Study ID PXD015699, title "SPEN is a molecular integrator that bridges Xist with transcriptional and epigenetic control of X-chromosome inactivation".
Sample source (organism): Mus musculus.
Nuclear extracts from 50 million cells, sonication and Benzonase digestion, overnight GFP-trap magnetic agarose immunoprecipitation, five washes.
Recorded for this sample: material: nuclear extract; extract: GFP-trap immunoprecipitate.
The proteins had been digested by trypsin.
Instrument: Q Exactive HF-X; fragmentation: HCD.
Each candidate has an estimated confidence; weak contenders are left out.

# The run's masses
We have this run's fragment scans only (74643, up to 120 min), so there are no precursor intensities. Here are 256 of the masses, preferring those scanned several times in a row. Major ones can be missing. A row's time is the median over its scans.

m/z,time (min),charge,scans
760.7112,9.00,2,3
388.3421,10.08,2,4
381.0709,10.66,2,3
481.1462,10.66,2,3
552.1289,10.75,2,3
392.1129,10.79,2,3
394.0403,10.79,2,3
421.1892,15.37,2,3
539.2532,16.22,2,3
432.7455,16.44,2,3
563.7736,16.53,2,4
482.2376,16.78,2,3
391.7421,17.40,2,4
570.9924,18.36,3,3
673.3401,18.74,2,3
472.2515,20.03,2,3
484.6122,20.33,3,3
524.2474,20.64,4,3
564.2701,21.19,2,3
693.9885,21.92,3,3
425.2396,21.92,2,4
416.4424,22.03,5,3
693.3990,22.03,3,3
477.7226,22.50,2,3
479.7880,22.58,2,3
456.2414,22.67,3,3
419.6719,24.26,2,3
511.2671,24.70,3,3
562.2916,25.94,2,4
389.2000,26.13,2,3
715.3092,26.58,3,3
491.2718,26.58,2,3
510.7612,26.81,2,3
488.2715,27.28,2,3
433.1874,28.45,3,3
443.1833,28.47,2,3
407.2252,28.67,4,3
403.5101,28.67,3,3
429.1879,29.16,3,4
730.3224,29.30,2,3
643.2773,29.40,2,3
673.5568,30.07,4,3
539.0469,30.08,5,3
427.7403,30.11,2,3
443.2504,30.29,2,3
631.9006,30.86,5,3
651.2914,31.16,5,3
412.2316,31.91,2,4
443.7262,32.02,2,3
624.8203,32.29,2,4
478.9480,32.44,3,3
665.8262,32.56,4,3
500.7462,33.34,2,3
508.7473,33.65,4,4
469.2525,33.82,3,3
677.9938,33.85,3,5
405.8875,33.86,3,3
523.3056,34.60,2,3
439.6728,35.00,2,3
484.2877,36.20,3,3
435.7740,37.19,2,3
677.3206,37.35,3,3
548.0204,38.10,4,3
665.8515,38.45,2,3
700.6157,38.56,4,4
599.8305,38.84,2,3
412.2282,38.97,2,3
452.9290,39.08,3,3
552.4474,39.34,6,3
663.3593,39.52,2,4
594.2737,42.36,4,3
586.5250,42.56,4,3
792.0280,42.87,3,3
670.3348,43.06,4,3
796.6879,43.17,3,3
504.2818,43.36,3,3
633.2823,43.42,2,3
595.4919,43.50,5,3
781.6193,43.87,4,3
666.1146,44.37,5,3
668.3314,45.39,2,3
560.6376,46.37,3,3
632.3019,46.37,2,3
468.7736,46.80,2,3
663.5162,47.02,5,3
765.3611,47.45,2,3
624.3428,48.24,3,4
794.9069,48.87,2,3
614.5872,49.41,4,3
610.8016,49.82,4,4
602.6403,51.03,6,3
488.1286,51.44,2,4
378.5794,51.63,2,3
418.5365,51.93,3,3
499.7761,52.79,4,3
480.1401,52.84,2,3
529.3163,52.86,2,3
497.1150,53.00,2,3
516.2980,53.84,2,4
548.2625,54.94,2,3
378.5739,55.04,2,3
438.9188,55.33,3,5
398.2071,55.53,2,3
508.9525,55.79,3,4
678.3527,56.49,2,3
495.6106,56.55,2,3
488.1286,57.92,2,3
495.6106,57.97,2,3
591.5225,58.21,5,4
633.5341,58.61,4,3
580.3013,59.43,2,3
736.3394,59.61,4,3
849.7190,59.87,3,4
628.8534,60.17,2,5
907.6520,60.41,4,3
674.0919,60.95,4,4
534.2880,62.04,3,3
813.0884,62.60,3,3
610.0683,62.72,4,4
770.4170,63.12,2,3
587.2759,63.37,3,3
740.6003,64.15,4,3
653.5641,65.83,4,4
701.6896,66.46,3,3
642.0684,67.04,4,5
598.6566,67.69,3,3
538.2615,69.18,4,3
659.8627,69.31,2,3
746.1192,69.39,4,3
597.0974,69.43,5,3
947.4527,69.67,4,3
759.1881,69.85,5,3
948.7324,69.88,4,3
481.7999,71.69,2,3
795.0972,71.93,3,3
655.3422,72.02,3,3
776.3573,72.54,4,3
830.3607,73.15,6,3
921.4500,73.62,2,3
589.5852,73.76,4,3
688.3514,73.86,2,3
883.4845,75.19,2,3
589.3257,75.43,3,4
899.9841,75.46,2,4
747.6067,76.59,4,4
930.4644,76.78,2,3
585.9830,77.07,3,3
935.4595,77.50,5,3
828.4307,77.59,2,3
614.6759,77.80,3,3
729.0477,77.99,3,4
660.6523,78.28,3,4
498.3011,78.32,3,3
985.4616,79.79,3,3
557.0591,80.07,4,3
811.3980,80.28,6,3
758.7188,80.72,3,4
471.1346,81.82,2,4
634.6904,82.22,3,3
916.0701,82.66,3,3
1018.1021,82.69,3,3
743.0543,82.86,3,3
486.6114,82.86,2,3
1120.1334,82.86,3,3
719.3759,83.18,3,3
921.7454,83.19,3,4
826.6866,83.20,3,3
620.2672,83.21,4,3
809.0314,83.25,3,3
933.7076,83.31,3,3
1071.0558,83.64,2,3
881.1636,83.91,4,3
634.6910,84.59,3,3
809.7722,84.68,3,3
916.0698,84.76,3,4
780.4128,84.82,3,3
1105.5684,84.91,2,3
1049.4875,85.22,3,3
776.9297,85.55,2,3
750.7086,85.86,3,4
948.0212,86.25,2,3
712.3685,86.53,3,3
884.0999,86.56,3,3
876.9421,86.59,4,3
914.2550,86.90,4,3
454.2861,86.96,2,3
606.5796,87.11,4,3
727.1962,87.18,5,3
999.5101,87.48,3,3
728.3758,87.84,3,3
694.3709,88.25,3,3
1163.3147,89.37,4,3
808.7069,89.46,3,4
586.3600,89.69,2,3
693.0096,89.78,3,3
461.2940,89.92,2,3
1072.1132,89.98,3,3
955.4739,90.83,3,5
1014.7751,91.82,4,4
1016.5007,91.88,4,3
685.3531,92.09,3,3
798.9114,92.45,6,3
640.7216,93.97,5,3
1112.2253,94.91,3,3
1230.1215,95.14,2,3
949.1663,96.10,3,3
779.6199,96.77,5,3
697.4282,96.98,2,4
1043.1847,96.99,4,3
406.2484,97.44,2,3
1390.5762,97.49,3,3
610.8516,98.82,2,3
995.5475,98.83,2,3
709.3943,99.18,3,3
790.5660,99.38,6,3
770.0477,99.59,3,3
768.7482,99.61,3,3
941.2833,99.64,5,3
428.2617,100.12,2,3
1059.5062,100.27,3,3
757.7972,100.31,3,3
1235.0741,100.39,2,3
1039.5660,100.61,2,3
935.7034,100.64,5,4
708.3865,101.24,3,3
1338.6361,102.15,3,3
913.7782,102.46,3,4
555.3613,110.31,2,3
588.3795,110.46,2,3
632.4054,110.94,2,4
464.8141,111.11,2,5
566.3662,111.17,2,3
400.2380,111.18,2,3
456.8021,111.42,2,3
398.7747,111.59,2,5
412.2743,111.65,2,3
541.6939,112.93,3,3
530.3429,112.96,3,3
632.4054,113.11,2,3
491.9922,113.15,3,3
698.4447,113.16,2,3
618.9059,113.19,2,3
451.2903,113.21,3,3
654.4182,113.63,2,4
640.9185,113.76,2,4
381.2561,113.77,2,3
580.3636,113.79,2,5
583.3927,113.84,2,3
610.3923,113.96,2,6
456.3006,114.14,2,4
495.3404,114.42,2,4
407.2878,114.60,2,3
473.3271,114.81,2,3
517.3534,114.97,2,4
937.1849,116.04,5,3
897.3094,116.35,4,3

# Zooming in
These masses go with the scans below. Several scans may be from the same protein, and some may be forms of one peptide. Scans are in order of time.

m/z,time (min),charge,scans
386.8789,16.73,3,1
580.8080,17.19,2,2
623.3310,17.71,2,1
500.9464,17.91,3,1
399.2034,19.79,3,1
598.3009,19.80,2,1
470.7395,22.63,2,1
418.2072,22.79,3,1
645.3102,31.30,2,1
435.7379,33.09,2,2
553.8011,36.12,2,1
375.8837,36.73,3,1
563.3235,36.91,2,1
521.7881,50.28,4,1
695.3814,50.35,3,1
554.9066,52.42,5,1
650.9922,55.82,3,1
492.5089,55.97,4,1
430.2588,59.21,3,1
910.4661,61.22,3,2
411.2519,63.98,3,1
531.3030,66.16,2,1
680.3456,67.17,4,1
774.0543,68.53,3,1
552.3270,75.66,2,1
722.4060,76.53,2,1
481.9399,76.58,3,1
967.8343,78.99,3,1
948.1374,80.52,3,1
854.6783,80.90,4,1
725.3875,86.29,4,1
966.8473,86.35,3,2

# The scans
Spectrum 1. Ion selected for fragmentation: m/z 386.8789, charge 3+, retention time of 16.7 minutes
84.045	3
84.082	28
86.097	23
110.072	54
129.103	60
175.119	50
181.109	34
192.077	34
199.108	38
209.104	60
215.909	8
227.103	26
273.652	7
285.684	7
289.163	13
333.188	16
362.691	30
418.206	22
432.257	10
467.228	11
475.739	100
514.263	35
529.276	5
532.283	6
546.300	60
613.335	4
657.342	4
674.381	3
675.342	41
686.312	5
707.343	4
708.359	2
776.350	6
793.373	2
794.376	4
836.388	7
Proposed peptide: IREDVKENR 99%
Source protein: M-phase phosphoprotein 8 (Mphosph8, Q3TYA6)
Annotation:
84.045: immonium E-H2O
84.082: immonium K-NH3
86.097: immonium L/I
175.119: y1
273.652: y4++
289.163: y2
418.206: y3
514.263: b4
529.276: y4-NH3
546.300: y4
613.335: b5

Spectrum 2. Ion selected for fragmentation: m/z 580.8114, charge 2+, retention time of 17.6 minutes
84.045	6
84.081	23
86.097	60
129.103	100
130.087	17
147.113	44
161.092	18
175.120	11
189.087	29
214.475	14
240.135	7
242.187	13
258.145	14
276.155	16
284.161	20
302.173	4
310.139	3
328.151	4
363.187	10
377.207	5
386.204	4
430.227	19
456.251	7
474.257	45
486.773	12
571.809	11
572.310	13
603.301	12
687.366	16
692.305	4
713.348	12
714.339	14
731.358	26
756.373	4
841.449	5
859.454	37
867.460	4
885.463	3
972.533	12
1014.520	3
Proposed peptide: STIKQEPTEK 99%
Source protein: Lysine-specific demethylase 5B (Kdm5b, Q80Y84)
Annotation:
84.045: immonium E-H2O
84.081: immonium K-NH3
86.097: immonium L/I
129.103: y1-H2O
130.087: y1-NH3
147.113: y1
161.092: a2
189.087: b2
242.187: IK internal
258.145: y2-H2O
276.155: y2
284.161: b3-H2O
302.173: b3
310.139: EPT-H2O internal
328.151: EPT internal
377.207: y3
386.204: KQE internal
430.227: y7++
456.251: y4-H2O
474.257: y4
486.773: y8++
571.809: precursor-H2O++
572.310: precursor-H2O++ 13C
603.301: y5
687.366: b6
713.348: y6-H2O
714.339: y6-NH3
731.358: y6
841.449: y7-H2O
859.454: y7
867.460: b8-H2O
885.463: b8
972.533: y8
1014.520: b9

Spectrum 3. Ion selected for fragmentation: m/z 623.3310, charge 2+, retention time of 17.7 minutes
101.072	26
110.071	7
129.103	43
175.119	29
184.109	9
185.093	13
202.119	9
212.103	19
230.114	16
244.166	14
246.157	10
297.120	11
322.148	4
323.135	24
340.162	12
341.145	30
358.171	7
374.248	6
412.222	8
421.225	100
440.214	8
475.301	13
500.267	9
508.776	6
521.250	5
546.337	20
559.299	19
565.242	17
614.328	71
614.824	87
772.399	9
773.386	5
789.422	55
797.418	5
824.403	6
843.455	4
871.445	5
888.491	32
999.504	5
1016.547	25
Proposed peptide: QTQVNEATKAR 99%
Source protein: U4/U6 small nuclear ribonucleoprotein Prp31 (Prpf31, Q8CCF0)
Annotation:
101.072: a1
175.119: y1
202.119: a2
212.103: b2-H2O
230.114: b2
246.157: y2
340.162: b3-H2O
341.145: b3-NH3
358.171: b3
374.248: y3
440.214: b4-NH3
475.301: y4
500.267: y9-NH3++
508.776: y9++
546.337: y5
559.299: y10++
614.328: precursor-H2O++
614.824: precursor-NH3++
772.399: y7-NH3
789.422: y7
888.491: y8
999.504: y9-NH3
1016.547: y9

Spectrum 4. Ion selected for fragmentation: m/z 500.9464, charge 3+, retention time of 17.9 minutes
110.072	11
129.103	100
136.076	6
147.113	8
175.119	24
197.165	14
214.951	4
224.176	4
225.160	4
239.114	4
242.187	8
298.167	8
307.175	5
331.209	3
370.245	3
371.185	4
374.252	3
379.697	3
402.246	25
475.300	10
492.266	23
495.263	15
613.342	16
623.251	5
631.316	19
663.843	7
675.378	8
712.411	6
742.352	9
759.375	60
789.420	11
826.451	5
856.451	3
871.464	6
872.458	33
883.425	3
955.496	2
Relative to scan 3, the neutral mass is about 255.17 Da heavier. Shared peaks include that scan's y1, y3, y4 and y7. Shifted by that mass: that scan's b3 to 613.342 (b5 here).
Proposed peptide: VRQTQVNEATKAR 99%
Source protein: U4/U6 small nuclear ribonucleoprotein Prp31 (Prpf31, Q8CCF0)
Annotation:
175.119: y1
298.167: b5-H2O++
307.175: b5++
374.252: y3
475.300: y4
613.342: b5
675.378: y6
712.411: b6
789.420: y7
826.451: b7
871.464: y8-NH3
955.496: b8
Apparently also in the isolation window: KIQNDAGVR (2+, m/z 500.78): b2 242.187, y3 331.209, b3 370.245, y4 402.246, y6 631.316, y7 759.375, y8 872.458

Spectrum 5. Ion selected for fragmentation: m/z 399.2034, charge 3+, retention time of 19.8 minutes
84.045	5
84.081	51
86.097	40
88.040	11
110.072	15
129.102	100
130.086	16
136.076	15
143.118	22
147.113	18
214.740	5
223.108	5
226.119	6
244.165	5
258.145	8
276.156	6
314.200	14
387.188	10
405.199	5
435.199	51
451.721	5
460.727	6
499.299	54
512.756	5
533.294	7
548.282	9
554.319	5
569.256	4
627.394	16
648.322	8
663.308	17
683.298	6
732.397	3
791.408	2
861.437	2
Proposed peptide: RYDLDKEEK 99%
Source protein: M-phase phosphoprotein 8 (Mphosph8, Q3TYA6)
Annotation:
84.045: immonium E-H2O
84.081: immonium K-NH3
86.097: immonium L/I
88.040: immonium D
129.102: y1-H2O
130.086: y1-NH3
136.076: immonium Y
147.113: y1
258.145: y2-H2O
276.156: y2
387.188: y3-H2O
405.199: y3
435.199: b3
451.721: b7-H2O++
460.727: b7++
533.294: y4
548.282: b4
648.322: y5
663.308: b5
791.408: b6

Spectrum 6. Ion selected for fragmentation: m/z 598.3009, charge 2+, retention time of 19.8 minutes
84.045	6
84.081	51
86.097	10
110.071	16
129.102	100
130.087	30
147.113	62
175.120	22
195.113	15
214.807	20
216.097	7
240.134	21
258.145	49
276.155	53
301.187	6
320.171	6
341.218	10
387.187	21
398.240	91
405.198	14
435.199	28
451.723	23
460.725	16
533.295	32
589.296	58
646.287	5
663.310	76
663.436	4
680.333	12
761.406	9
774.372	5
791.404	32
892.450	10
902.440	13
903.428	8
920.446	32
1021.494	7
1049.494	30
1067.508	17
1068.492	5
Same neutral mass as scan 5, in a different charge state and at about the same time. Shared peaks include scan 5's b3, b5, b6, b7++, y1, y2, y3 and y4.
Proposed peptide: RYDLDKEEK 99%
Source protein: M-phase phosphoprotein 8 (Mphosph8, Q3TYA6)
Annotation:
84.045: immonium E-H2O
84.081: immonium K-NH3
86.097: immonium L/I
129.102: y1-H2O
130.087: y1-NH3
147.113: y1
258.145: y2-H2O
276.155: y2
320.171: b2
387.187: y3-H2O
405.198: y3
435.199: b3
451.723: b7-H2O++
460.725: b7++
533.295: y4
589.296: precursor-H2O++
646.287: b5-NH3
663.310: b5
761.406: y6
774.372: b6-NH3
791.404: b6
892.450: a7
902.440: b7-H2O
903.428: b7-NH3
920.446: b7
1021.494: y8-H2O
1049.494: b8

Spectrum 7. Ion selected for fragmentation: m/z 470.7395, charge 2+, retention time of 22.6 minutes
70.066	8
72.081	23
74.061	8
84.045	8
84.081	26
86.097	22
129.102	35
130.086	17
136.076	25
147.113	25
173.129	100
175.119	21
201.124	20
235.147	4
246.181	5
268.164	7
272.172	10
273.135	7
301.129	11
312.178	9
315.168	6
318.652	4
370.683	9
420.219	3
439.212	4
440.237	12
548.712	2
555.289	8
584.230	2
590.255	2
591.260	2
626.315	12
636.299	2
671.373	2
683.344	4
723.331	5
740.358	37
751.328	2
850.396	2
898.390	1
Proposed peptide: TVNWQHR 99%
Source protein: Lysine-specific demethylase 5B (Kdm5b, Q80Y84)
Annotation:
72.081: immonium V
74.061: a1
84.045: immonium Q-NH3
173.129: a2
175.119: y1
201.124: b2
273.135: NW-CO internal
301.129: NW internal
312.178: y2
315.168: b3
370.683: y5++
420.219: y6++
440.237: y3
626.315: y4
723.331: y5-NH3
740.358: y5

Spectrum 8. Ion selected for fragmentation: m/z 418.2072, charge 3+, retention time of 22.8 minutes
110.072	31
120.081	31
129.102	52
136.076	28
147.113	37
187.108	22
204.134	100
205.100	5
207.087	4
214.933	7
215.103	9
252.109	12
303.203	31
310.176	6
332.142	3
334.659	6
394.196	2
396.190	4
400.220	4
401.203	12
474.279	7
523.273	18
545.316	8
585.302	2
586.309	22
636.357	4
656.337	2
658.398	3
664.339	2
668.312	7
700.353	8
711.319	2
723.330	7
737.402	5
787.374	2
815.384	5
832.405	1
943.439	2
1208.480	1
Proposed peptide: HRDTSAFQYK 99%
Source protein: Adrenocortical dysplasia protein (Acd, Q5EE38)
Annotation:
110.072: immonium H
120.081: immonium F
129.102: y1-H2O
136.076: immonium Y
147.113: y1
205.100: b3++
310.176: y2
334.659: b6++
585.302: y4
656.337: y5
668.312: b6
815.384: b7
943.439: b8

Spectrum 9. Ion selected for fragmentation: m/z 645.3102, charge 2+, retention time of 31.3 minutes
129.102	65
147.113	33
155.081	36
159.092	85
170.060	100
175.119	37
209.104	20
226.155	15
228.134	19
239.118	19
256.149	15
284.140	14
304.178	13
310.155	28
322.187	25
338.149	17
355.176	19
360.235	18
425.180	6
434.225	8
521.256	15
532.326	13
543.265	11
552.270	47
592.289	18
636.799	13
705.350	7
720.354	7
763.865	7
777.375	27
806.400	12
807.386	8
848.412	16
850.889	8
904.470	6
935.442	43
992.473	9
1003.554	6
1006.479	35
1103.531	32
Proposed peptide: WPASAGQASATDK 99%
Source protein: Lysine-specific demethylase 5B (Kdm5b, Q80Y84)
Annotation:
129.102: y1-H2O
147.113: y1
159.092: immonium W
284.140: b2
355.176: b3
434.225: y4
521.256: y5
543.265: y12-H2O++
552.270: y12++
592.289: y6
636.799: precursor-NH3++
720.354: y7
777.375: y8
848.412: y9
935.442: y10
1006.479: y11
1103.531: y12

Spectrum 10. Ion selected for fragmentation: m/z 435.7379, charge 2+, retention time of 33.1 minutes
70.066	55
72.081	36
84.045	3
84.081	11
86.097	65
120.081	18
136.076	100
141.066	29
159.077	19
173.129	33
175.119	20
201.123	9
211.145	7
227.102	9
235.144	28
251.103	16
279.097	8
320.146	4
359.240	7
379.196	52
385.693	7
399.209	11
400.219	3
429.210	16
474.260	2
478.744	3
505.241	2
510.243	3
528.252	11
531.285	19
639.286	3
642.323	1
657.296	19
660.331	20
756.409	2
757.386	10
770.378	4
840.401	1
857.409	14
Proposed peptide: LPEGDALR 99%
Source protein: Lysine-specific demethylase 5B (Kdm5b, Q80Y84)
Annotation:
70.066: immonium P
84.045: immonium E-H2O
86.097: immonium L/I
175.119: y1
211.145: b2
359.240: y3
379.196: y7++
531.285: y5
642.323: y6-H2O
660.331: y6
757.386: y7
Apparently also in the isolation window: ADYVSLEEHSR (3+, m/z 435.87): y3 399.209, y4 528.252, y5 657.296, y6 770.378, y7 857.409

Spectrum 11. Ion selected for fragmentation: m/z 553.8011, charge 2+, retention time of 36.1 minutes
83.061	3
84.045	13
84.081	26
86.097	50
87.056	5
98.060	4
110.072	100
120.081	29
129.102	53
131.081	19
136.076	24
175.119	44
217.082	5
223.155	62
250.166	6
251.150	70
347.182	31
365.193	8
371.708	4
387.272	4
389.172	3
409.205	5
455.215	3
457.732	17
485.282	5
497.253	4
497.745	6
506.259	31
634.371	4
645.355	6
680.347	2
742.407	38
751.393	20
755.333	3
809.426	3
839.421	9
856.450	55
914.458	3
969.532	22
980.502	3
Proposed peptide: HLNPEEVIR 99%
Source protein: Transcription elongation factor A protein-like 8 (Tceal8, Q9CZY2)
Annotation:
84.045: immonium E-H2O
86.097: immonium L/I
87.056: immonium N
110.072: immonium H
175.119: y1
223.155: a2
251.150: b2
347.182: b3-H2O
365.193: b3
371.708: y6++
387.272: y3
455.215: PEEV internal
645.355: y5
742.407: y6
839.421: y7-NH3
856.450: y7
969.532: y8

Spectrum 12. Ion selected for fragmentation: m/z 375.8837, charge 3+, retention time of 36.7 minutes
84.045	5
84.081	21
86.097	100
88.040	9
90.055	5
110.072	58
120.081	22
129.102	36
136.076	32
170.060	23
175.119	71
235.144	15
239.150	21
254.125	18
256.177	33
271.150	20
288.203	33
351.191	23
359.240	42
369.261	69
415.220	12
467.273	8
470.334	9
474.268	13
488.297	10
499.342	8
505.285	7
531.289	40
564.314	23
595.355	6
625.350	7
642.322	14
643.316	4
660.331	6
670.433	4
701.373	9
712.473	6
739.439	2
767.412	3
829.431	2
Compared with scan 10, this peptide measures about 255.17 Da heavier. Shared peaks include that scan's y1, y3, y5 and y6.
Proposed peptide: VRLPEGDALR 99%
Source protein: Lysine-specific demethylase 5B (Kdm5b, Q80Y84)
Annotation:
84.045: immonium E-H2O
86.097: immonium L/I
88.040: immonium D
120.081: b2-NH3++
175.119: y1
239.150: b2-NH3
256.177: b2
288.203: y2
359.240: y3
369.261: b3
474.268: y4
531.289: y5
595.355: b5
642.322: y6-H2O
660.331: y6
767.412: b7

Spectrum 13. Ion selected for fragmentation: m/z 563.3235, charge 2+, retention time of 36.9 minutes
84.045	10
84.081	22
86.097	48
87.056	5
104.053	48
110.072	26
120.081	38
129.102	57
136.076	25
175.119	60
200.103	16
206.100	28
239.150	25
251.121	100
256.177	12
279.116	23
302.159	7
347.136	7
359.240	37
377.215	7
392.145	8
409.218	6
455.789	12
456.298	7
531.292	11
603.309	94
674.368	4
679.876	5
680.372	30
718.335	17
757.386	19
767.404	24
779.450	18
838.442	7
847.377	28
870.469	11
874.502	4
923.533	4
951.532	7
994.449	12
The same neutral mass as scan 12, at another charge and at about the same time. Recurring here: scan 12's b2, b7, y1, y3 and y5.
Proposed peptide: VRLPEGDALR 99%
Source protein: Lysine-specific demethylase 5B (Kdm5b, Q80Y84)
Annotation:
84.045: immonium E-H2O
86.097: immonium L/I
175.119: y1
239.150: b2-NH3
256.177: b2
359.240: y3
531.292: y5
757.386: y7
767.404: b7
838.442: b8
870.469: y8
923.533: a9
951.532: b9
Apparently also in the isolation window: GAAM[Oxidation]VTAVAYR (2+, m/z 563.29): b3 200.103, b4 347.136, y3 409.218, y6 680.372

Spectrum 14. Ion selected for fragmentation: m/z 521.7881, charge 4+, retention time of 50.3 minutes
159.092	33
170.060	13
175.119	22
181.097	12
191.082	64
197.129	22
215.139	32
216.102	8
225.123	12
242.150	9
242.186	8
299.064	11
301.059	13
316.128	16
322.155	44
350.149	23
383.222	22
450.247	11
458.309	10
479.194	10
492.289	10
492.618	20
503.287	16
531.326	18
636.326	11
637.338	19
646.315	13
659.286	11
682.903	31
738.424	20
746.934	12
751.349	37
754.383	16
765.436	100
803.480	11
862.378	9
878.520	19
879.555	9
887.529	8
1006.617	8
Proposed peptide: YWELQGSTLKIPHVERK 99%
Source protein: Lysine-specific demethylase 5B (Kdm5b, Q80Y84)
Annotation:
159.092: immonium W
197.129: TL-H2O internal
215.139: TL internal
242.150: LQ internal
242.186: LK internal
316.128: WE internal
322.155: a2
350.149: b2
383.222: y6++
479.194: b3
531.326: y4
682.903: y12++
738.424: y13-NH3++
746.934: y13++
765.436: y6
803.480: y14++
878.520: y7
1006.617: y8

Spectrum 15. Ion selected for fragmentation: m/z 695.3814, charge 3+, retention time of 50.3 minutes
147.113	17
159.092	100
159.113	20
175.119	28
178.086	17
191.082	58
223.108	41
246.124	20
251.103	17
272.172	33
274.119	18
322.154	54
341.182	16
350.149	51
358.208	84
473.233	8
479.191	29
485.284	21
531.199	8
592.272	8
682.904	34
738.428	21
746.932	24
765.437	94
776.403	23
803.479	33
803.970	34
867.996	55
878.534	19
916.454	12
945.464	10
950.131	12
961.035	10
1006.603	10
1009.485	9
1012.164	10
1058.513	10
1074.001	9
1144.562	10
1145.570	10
Same neutral mass as scan 14, at another charge and at about the same time. Shared peaks include scan 14's b2, b3, y6, y12++, y13++ and y14++.
Proposed peptide: YWELQGSTLKIPHVERK 99%
Source protein: Lysine-specific demethylase 5B (Kdm5b, Q80Y84)
Annotation:
147.113: y1
159.092: immonium W
322.154: a2
350.149: b2
479.191: b3
592.272: b4
682.904: y12++
746.932: y13++
765.437: y6
803.479: y14++
867.996: y15++
961.035: y16++

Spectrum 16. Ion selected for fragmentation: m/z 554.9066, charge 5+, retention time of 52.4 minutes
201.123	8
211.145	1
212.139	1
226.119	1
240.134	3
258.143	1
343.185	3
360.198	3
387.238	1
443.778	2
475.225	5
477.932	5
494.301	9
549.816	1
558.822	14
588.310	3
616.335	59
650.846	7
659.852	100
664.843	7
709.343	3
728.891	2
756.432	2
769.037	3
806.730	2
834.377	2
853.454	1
Proposed peptide: FDKWQEPPPVKQVKPLPAPLDGQR 90%
Source protein: U4/U6 small nuclear ribonucleoprotein Prp31 (Prpf31, Q8CCF0)
Annotation:
343.185: y6++
360.198: y3
475.225: y4
588.310: y5
834.377: b6
853.454: y8

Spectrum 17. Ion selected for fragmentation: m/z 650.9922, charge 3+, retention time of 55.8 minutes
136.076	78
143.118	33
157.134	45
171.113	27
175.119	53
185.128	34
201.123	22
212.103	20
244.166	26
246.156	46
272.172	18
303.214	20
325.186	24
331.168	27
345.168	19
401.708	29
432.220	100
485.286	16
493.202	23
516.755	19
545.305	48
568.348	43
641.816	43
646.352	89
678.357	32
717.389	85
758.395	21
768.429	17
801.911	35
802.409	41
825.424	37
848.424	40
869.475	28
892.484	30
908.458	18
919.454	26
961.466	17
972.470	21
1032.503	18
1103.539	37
Proposed peptide: ALMESKETAAAMATLGEAR 99%
Source protein: Lysine-specific demethylase 5B (Kdm5b, Q80Y84)
Annotation:
143.118: LG-CO internal
157.134: a2
171.113: LG internal
175.119: y1
185.128: b2
246.156: y2
432.220: y4
516.755: b10++
545.305: y5
646.352: y6
717.389: y7
848.424: y8
961.466: b9
1032.503: b10
1103.539: b11

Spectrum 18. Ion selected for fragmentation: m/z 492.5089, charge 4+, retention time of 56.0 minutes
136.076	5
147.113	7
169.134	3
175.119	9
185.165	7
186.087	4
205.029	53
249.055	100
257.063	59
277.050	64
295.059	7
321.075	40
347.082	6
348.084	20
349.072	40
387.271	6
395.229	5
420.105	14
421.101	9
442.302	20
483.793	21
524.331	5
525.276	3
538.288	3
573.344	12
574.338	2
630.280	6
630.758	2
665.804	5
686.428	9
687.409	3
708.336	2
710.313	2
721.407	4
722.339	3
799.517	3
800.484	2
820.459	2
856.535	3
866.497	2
Proposed peptide: MEDRLDRLDDAIHVLR 90%
Source protein: Transcription factor 12 (Tcf12, Q61286)
Annotation:
175.119: y1
387.271: y3
524.331: y4
630.280: b10++
665.804: b11++
722.339: b12++
Apparently also in the isolation window: QGLLMPVVK (2+, m/z 492.80): y1 147.113, b2 186.087, y4 442.302, y5 573.344, y6 686.428, y8 856.535

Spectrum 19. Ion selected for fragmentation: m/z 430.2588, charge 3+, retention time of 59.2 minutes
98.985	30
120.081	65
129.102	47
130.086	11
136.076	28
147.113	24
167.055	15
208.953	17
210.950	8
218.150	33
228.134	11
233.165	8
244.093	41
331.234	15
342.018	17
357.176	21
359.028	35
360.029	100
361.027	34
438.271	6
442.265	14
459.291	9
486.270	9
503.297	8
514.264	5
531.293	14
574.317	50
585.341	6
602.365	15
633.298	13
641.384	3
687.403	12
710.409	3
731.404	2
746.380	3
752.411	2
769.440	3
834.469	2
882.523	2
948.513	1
Proposed peptide: VKLNFLDQIAK 99%
Source protein: Lysine-specific demethylase 5B (Kdm5b, Q80Y84)
Annotation:
120.081: immonium F
129.102: y1-H2O
130.086: y1-NH3
147.113: y1
218.150: y2
331.234: y3
357.176: LDQ internal
438.271: b4-NH3
442.265: y4-NH3
459.291: y4
503.297: KLNF internal
574.317: y5
585.341: b5-NH3
602.365: b5
687.403: y6
834.469: y7
948.513: y8

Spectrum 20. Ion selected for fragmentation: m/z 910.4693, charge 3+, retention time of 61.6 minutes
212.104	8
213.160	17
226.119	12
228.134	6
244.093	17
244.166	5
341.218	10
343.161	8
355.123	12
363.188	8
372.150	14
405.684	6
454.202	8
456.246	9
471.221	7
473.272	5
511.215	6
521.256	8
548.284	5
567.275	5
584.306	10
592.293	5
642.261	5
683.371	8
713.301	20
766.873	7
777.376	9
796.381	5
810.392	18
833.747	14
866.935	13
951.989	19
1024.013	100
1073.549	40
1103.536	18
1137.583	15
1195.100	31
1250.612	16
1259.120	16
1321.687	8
Compared with scan 9, this peptide measures about 1439.78 Da heavier. Shared peaks include that scan's y5, y6, y8 and y12.
Proposed peptide: LVQDQVGSGLLSSRWPASAGQASATDK 99%
Source protein: Lysine-specific demethylase 5B (Kdm5b, Q80Y84)
Annotation:
213.160: b2
228.134: VQ internal
244.093: QD internal
341.218: b3
343.161: VQD internal
363.188: y3
372.150: QDQ internal
456.246: b4
471.221: VQDQ internal
521.256: y5
567.275: b5-NH3
584.306: b5
592.293: y6
683.371: b6
766.873: y15++
777.376: y8
810.392: y16++
866.935: y17++
951.989: y19++
1024.013: y21++
1073.549: y22++
1103.536: y12
1137.583: y23++
1195.100: y24++
1250.612: y25-NH3++
1259.120: y25++

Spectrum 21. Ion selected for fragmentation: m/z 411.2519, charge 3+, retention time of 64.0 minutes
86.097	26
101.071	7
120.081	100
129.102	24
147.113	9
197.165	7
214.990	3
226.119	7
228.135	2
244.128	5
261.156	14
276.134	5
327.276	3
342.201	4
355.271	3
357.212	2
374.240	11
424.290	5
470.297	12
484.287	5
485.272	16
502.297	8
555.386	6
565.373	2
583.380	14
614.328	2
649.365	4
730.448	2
Proposed peptide: KILDLFQLNK 99%
Source protein: Lysine-specific demethylase 5B (Kdm5b, Q80Y84)
Annotation:
86.097: immonium L/I
101.071: immonium Q
120.081: immonium F
129.102: y1-H2O
147.113: y1
228.135: LN internal
244.128: y2-NH3
261.156: y2
276.134: FQ internal
327.276: a3
342.201: ILD internal
355.271: b3
357.212: y3-NH3
374.240: y3
470.297: b4
484.287: y4-H2O
485.272: y4-NH3
502.297: y4
555.386: a5
565.373: b5-H2O
583.380: b5
649.365: y5
730.448: b6

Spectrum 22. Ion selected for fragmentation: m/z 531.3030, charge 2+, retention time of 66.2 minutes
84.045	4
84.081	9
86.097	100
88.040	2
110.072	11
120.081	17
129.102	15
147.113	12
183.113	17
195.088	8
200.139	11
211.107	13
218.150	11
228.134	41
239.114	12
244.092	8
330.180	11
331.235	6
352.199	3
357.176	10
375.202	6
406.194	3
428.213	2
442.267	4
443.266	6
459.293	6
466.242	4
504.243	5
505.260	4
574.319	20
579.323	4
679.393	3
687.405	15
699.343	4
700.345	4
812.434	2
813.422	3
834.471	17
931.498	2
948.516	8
Compared with scan 19, this peptide measures about 227.16 Da lighter. Recurring here: that scan's y1, y2, y3, y4, y5, y6, y7 and y8. Shifted by that mass: scan 19's b5 to 375.202 (b3 here).
Proposed peptide: LNFLDQIAK 99%
Source protein: Lysine-specific demethylase 5B (Kdm5b, Q80Y84)
Annotation:
84.045: immonium Q-NH3
84.081: immonium K-NH3
86.097: immonium L/I
88.040: immonium D
120.081: immonium F
129.102: y1-H2O
147.113: y1
200.139: a2
211.107: b2-NH3
218.150: y2
228.134: b2
244.092: DQ internal
331.235: y3
357.176: LDQ internal
375.202: b3
428.213: DQIA internal
442.267: y4-NH3
459.293: y4
504.243: FLDQ internal
574.319: y5
687.405: y6
834.471: y7
948.516: y8

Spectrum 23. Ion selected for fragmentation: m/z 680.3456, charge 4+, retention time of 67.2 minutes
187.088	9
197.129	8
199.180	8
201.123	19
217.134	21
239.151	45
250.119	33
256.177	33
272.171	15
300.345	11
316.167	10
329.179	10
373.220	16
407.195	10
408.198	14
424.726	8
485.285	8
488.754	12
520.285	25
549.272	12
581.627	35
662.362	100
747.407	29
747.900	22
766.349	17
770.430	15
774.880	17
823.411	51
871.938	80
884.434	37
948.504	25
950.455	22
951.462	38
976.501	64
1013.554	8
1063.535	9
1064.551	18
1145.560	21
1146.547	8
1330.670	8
Proposed peptide: VRPPPDWQPPFACDVDKLHFTPR 99%
Source protein: Lysine-specific demethylase 5B (Kdm5b, Q80Y84)
Annotation:
217.134: b4-NH3++
239.151: b2-NH3
256.177: b2
272.171: y2
316.167: PFA internal
329.179: y5++
373.220: y3
407.195: PPPD internal
424.726: b7++
488.754: b8++
520.285: y4
549.272: y14+++
581.627: y15+++
662.362: b6
770.430: y6
774.880: y13++
823.411: y14++
871.938: y15++
948.504: a8
976.501: b8
1013.554: y8
1330.670: y11

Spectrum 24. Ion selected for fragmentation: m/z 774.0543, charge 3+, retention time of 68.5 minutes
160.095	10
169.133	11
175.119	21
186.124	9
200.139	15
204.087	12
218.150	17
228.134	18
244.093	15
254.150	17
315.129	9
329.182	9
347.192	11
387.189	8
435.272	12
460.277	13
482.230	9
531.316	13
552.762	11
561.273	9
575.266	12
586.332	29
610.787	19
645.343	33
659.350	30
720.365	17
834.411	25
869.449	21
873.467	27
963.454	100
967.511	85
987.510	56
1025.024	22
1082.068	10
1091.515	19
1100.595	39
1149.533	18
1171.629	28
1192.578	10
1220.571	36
Proposed peptide: LRAESYNEWALNVNEALEAK 99%
Source protein: Lysine-specific demethylase 5B (Kdm5b, Q80Y84)
Annotation:
200.139: y2-H2O
218.150: y2
228.134: LN internal
244.093: NE internal
315.129: NEA internal
329.182: y3-H2O
347.192: y3
460.277: y4
482.230: b8++
531.316: y5
575.266: b9++
610.787: b10++
720.365: b6
834.411: b7
873.467: y8
963.454: b8
987.510: y9
1100.595: y10
1149.533: b9
1171.629: y11
1192.578: a10
1220.571: b10

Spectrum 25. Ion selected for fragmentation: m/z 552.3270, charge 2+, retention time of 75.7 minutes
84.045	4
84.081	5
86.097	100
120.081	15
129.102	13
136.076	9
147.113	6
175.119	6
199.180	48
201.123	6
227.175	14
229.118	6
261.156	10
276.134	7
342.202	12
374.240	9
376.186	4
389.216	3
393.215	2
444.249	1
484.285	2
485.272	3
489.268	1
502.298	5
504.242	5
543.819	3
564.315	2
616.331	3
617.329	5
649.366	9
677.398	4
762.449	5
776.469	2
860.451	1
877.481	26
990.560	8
Compared with scan 21, the neutral mass is about 128.09 Da lighter. Shared peaks include scan 21's y1, y2, y3, y4 and y5. Moved by the same mass: that scan's b3 to 227.175 (b2 here), b4 to 342.202 (b3 here).
Proposed peptide: ILDLFQLNK 99%
Source protein: Lysine-specific demethylase 5B (Kdm5b, Q80Y84)
Annotation:
84.045: immonium Q-NH3
84.081: immonium K-NH3
86.097: immonium L/I
120.081: immonium F
129.102: y1-H2O
147.113: y1
199.180: a2
201.123: LD-CO internal
227.175: b2
229.118: LD internal
261.156: y2
276.134: FQ internal
342.202: b3
374.240: y3
376.186: DLF internal
389.216: LFQ internal
484.285: y4-H2O
485.272: y4-NH3
489.268: LDLF internal
502.298: y4
504.242: DLFQ internal
649.366: y5
762.449: y6
860.451: y7-NH3
877.481: y7
990.560: y8

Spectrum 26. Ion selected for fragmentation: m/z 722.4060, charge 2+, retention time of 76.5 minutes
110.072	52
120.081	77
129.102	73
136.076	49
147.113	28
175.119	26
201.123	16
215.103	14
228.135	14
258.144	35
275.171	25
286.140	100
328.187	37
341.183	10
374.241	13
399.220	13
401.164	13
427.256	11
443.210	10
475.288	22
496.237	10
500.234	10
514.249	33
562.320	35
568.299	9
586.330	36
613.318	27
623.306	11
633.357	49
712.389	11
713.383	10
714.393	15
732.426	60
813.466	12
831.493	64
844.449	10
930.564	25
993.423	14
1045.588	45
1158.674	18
Proposed peptide: ADVLDVVVASTVQK 99%
Source protein: Lysine-specific demethylase 5B (Kdm5b, Q80Y84)
Annotation:
129.102: y1-H2O
147.113: y1
201.123: TV internal
215.103: DV internal
228.135: VQ internal
258.144: a3
275.171: y2
286.140: b3
328.187: DVL internal
374.241: y3
399.220: b4
427.256: VLDV internal
443.210: DVLD internal
475.288: y4
496.237: b5-H2O
514.249: b5
562.320: y5
613.318: b6
633.357: y6
712.389: b7
732.426: y7
831.493: y8
930.564: y9
1045.588: y10
1158.674: y11

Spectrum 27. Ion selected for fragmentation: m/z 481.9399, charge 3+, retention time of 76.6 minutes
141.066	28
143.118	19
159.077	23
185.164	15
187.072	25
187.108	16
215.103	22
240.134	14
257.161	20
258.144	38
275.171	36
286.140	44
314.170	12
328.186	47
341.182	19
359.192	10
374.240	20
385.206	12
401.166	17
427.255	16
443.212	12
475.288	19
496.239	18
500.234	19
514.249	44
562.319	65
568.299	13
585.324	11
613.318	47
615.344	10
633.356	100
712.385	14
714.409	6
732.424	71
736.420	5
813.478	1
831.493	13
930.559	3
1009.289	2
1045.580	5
Same neutral mass as scan 26, in a different charge state and at about the same time. Recurring here: scan 26's y3, y4, y5, y6, y7, y8, y9 and y10.
Proposed peptide: ADVLDVVVASTVQK 99%
Source protein: Lysine-specific demethylase 5B (Kdm5b, Q80Y84)
Annotation:
159.077: a2
187.072: b2
187.108: DV-CO internal
215.103: DV internal
257.161: y2-H2O
258.144: a3
275.171: y2
286.140: b3
314.170: DVV internal
328.186: DVL internal
359.192: VAST internal
374.240: y3
427.255: VLDV internal
443.212: DVLD internal
475.288: y4
496.239: b5-H2O
514.249: b5
562.319: y5
585.324: a6
613.318: b6
615.344: y6-H2O
633.356: y6
712.385: b7
714.409: y7-H2O
732.424: y7
813.478: y8-H2O
831.493: y8
930.559: y9
1045.580: y10

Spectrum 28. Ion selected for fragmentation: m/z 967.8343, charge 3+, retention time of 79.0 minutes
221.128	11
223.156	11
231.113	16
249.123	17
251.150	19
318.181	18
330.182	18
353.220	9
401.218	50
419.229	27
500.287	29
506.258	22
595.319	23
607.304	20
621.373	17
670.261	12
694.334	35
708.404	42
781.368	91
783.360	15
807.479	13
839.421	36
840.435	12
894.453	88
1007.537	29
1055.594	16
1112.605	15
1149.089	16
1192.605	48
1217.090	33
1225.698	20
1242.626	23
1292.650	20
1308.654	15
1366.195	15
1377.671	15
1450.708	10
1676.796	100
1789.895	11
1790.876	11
Proposed peptide: AVFTVSGSLLHIPEGEEQILSSTGSSQK 99%
Source protein: Adrenocortical dysplasia protein (Acd, Q5EE38)
Annotation:
221.128: FT-CO internal
223.156: LH-CO internal
231.113: FT-H2O internal
249.123: FT internal
251.150: LH internal
318.181: b3
401.218: b4-H2O
419.229: b4
500.287: b5-H2O
506.258: y5
607.304: y6
694.334: y7
781.368: y8
894.453: y9
1007.537: y10
1112.605: b11
1149.089: y22++
1192.605: y23++
1225.698: b12
1292.650: y25++
1366.195: y26++
1450.708: y14
1676.796: y16
1789.895: y17

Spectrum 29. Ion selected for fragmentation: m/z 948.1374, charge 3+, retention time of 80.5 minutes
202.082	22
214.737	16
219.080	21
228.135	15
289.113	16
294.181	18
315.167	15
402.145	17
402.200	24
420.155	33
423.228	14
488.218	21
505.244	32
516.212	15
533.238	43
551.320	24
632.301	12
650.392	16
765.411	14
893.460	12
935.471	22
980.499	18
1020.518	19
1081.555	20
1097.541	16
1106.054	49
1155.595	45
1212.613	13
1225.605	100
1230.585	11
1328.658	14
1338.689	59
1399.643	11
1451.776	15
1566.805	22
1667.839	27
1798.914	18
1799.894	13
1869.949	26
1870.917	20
Proposed peptide: MSSNIVGNGIAMTDILGSTSQDVKEFK 99%
Source protein: Homeobox protein SIX4 (Six4, Q61321)
Annotation:
202.082: SN internal
219.080: b2
228.135: NI internal
289.113: SSN internal
294.181: y2
315.167: SNI internal
402.145: b4-H2O
402.200: SSNI internal
420.155: b4
423.228: y3
505.244: a5
516.212: b5-NH3
533.238: b5
551.320: y4
632.301: b6
650.392: y5
765.411: y6
893.460: y7
935.471: y17++
980.499: y8
1020.518: y19++
1081.555: y9
1097.541: y21-NH3++
1106.054: y21++
1155.595: y22++
1225.605: y11
1338.689: y12
1451.776: y13
1566.805: y14
1667.839: y15
1798.914: y16
1869.949: y17

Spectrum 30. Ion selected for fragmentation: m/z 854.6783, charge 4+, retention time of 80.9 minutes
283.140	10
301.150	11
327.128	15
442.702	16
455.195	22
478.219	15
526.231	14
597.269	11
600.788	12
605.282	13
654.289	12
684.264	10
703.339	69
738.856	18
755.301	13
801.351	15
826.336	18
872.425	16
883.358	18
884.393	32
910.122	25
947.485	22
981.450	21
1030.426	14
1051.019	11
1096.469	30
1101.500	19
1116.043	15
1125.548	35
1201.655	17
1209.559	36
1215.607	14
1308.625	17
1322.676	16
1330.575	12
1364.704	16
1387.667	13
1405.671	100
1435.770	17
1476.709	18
Proposed peptide: LVSTIEEDVTVEYGADIASKEFGSGFPVRDGK 60% or another sequence or form 40%
Source protein: Lysine-specific demethylase 5B (Kdm5b, Q80Y84), if the peptide is right
Annotation:
301.150: y3-H2O
1051.019: y20++
1125.548: b21++
1215.607: y23++

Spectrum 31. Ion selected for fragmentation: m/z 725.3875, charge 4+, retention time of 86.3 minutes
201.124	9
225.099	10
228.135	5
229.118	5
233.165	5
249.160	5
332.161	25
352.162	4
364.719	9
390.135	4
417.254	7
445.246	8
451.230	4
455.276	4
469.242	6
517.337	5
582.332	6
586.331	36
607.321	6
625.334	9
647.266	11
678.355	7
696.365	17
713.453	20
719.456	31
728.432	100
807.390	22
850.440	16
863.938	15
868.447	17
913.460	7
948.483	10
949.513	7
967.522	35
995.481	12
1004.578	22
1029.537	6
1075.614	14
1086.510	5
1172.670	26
Proposed peptide: HSLSSLATAVKEMEEIPAYLPNGTVLK 90%
Source protein: Lysine-specific demethylase 5B (Kdm5b, Q80Y84)
Annotation:
201.124: SL internal
225.099: b2
332.161: PAY internal
364.719: y7++
390.135: EME internal
445.246: IPAY internal
469.242: PNGTV internal
517.337: y5
607.321: b6-H2O
625.334: b6
678.355: b13++
696.365: b7
728.432: y7
807.390: b15++
850.440: b9-H2O
863.938: b16++
868.447: b9
949.513: b10-H2O
967.522: b10
1004.578: y9
1075.614: y10
1172.670: y11

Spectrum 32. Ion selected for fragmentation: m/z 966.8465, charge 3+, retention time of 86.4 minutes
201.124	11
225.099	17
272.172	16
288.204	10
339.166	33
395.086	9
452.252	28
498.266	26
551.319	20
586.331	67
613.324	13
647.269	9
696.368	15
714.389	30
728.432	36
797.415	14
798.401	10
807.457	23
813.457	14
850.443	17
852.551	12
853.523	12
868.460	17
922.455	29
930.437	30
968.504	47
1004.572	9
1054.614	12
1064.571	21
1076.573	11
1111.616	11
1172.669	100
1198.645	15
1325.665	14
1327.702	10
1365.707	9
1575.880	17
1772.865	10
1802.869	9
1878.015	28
Same neutral mass as scan 31, in a different charge state and at about the same time. Shared peaks include that scan's b2, b7, b9, y7, y9 and y11.
Proposed peptide: HSLSSLATAVKEMEEIPAYLPNGTVLK 90%
Source protein: Lysine-specific demethylase 5B (Kdm5b, Q80Y84)
Annotation:
225.099: b2
696.368: b7
728.432: y7
797.415: b8
850.443: b9-H2O
868.460: b9
1004.572: y9
1172.669: y11

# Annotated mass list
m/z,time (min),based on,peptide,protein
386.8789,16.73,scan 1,IREDVKENR,Mphosph8
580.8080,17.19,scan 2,STIKQEPTEK,Kdm5b
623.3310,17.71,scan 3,QTQVNEATKAR,Prpf31
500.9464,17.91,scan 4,VRQTQVNEATKAR,Prpf31
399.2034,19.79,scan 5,RYDLDKEEK,Mphosph8
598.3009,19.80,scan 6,RYDLDKEEK,Mphosph8
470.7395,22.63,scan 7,TVNWQHR,Kdm5b
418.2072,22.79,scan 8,HRDTSAFQYK,Acd
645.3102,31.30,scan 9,WPASAGQASATDK,Kdm5b
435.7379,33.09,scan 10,LPEGDALR,Kdm5b
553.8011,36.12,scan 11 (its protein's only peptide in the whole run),HLNPEEVIR,Tceal8 (rests on one peptide)
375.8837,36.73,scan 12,VRLPEGDALR,Kdm5b
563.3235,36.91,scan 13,VRLPEGDALR,Kdm5b
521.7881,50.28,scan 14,YWELQGSTLKIPHVERK,Kdm5b
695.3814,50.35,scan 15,YWELQGSTLKIPHVERK,Kdm5b
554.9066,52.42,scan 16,FDKWQEPPPVKQVKPLPAPLDGQR,Prpf31
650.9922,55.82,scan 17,ALMESKETAAAMATLGEAR,Kdm5b
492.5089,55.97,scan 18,MEDRLDRLDDAIHVLR,Tcf12
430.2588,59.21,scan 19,VKLNFLDQIAK,Kdm5b
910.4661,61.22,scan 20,LVQDQVGSGLLSSRWPASAGQASATDK,Kdm5b
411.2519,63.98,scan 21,KILDLFQLNK,Kdm5b
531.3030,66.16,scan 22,LNFLDQIAK,Kdm5b
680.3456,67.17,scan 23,VRPPPDWQPPFACDVDKLHFTPR,Kdm5b
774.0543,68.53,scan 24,LRAESYNEWALNVNEALEAK,Kdm5b
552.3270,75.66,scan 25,ILDLFQLNK,Kdm5b
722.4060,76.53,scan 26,ADVLDVVVASTVQK,Kdm5b
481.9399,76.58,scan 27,ADVLDVVVASTVQK,Kdm5b
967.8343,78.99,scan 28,AVFTVSGSLLHIPEGEEQILSSTGSSQK,Acd
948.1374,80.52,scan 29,MSSNIVGNGIAMTDILGSTSQDVKEFK,Six4
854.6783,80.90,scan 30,LVSTIEEDVTVEYGADIASKEFGSGFPVRDGK (uncertain),"Kdm5b, if the peptide is right"
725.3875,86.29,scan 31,HSLSSLATAVKEMEEIPAYLPNGTVLK,Kdm5b
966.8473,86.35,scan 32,HSLSSLATAVKEMEEIPAYLPNGTVLK,Kdm5b

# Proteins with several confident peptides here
- Scans 1, 5 and 6: 2 peptides of M-phase phosphoprotein 8 (Mphosph8, Q3TYA6). These scans cover residues 243-251 and 421-429 of its 858 residues.
- Scans 2, 7, 9, 10, 12, 13, 14, 15, 17, 19, 20, 21, 22, 23, 24, 25, 26, 27, 31 and 32: 16 peptides of Lysine-specific demethylase 5B (Kdm5b, Q80Y84). These scans cover residues 64-86, 99-135, 275-284, 640-653, 750-769, 985-1011, 1131-1149, 1244-1253, 1259-1265 and 1277-1303 of its 1544 residues. Scan 30 may belong here too.
- Scans 3, 4 and 16: 3 peptides of U4/U6 small nuclear ribonucleoprotein Prp31 (Prpf31, Q8CCF0). These scans cover residues 328-351 and 407-419 of its 499 residues.
- Scans 8 and 28: 2 peptides of Adrenocortical dysplasia protein (Acd, Q5EE38). These scans cover residues 216-243 and 368-377 of its 416 residues.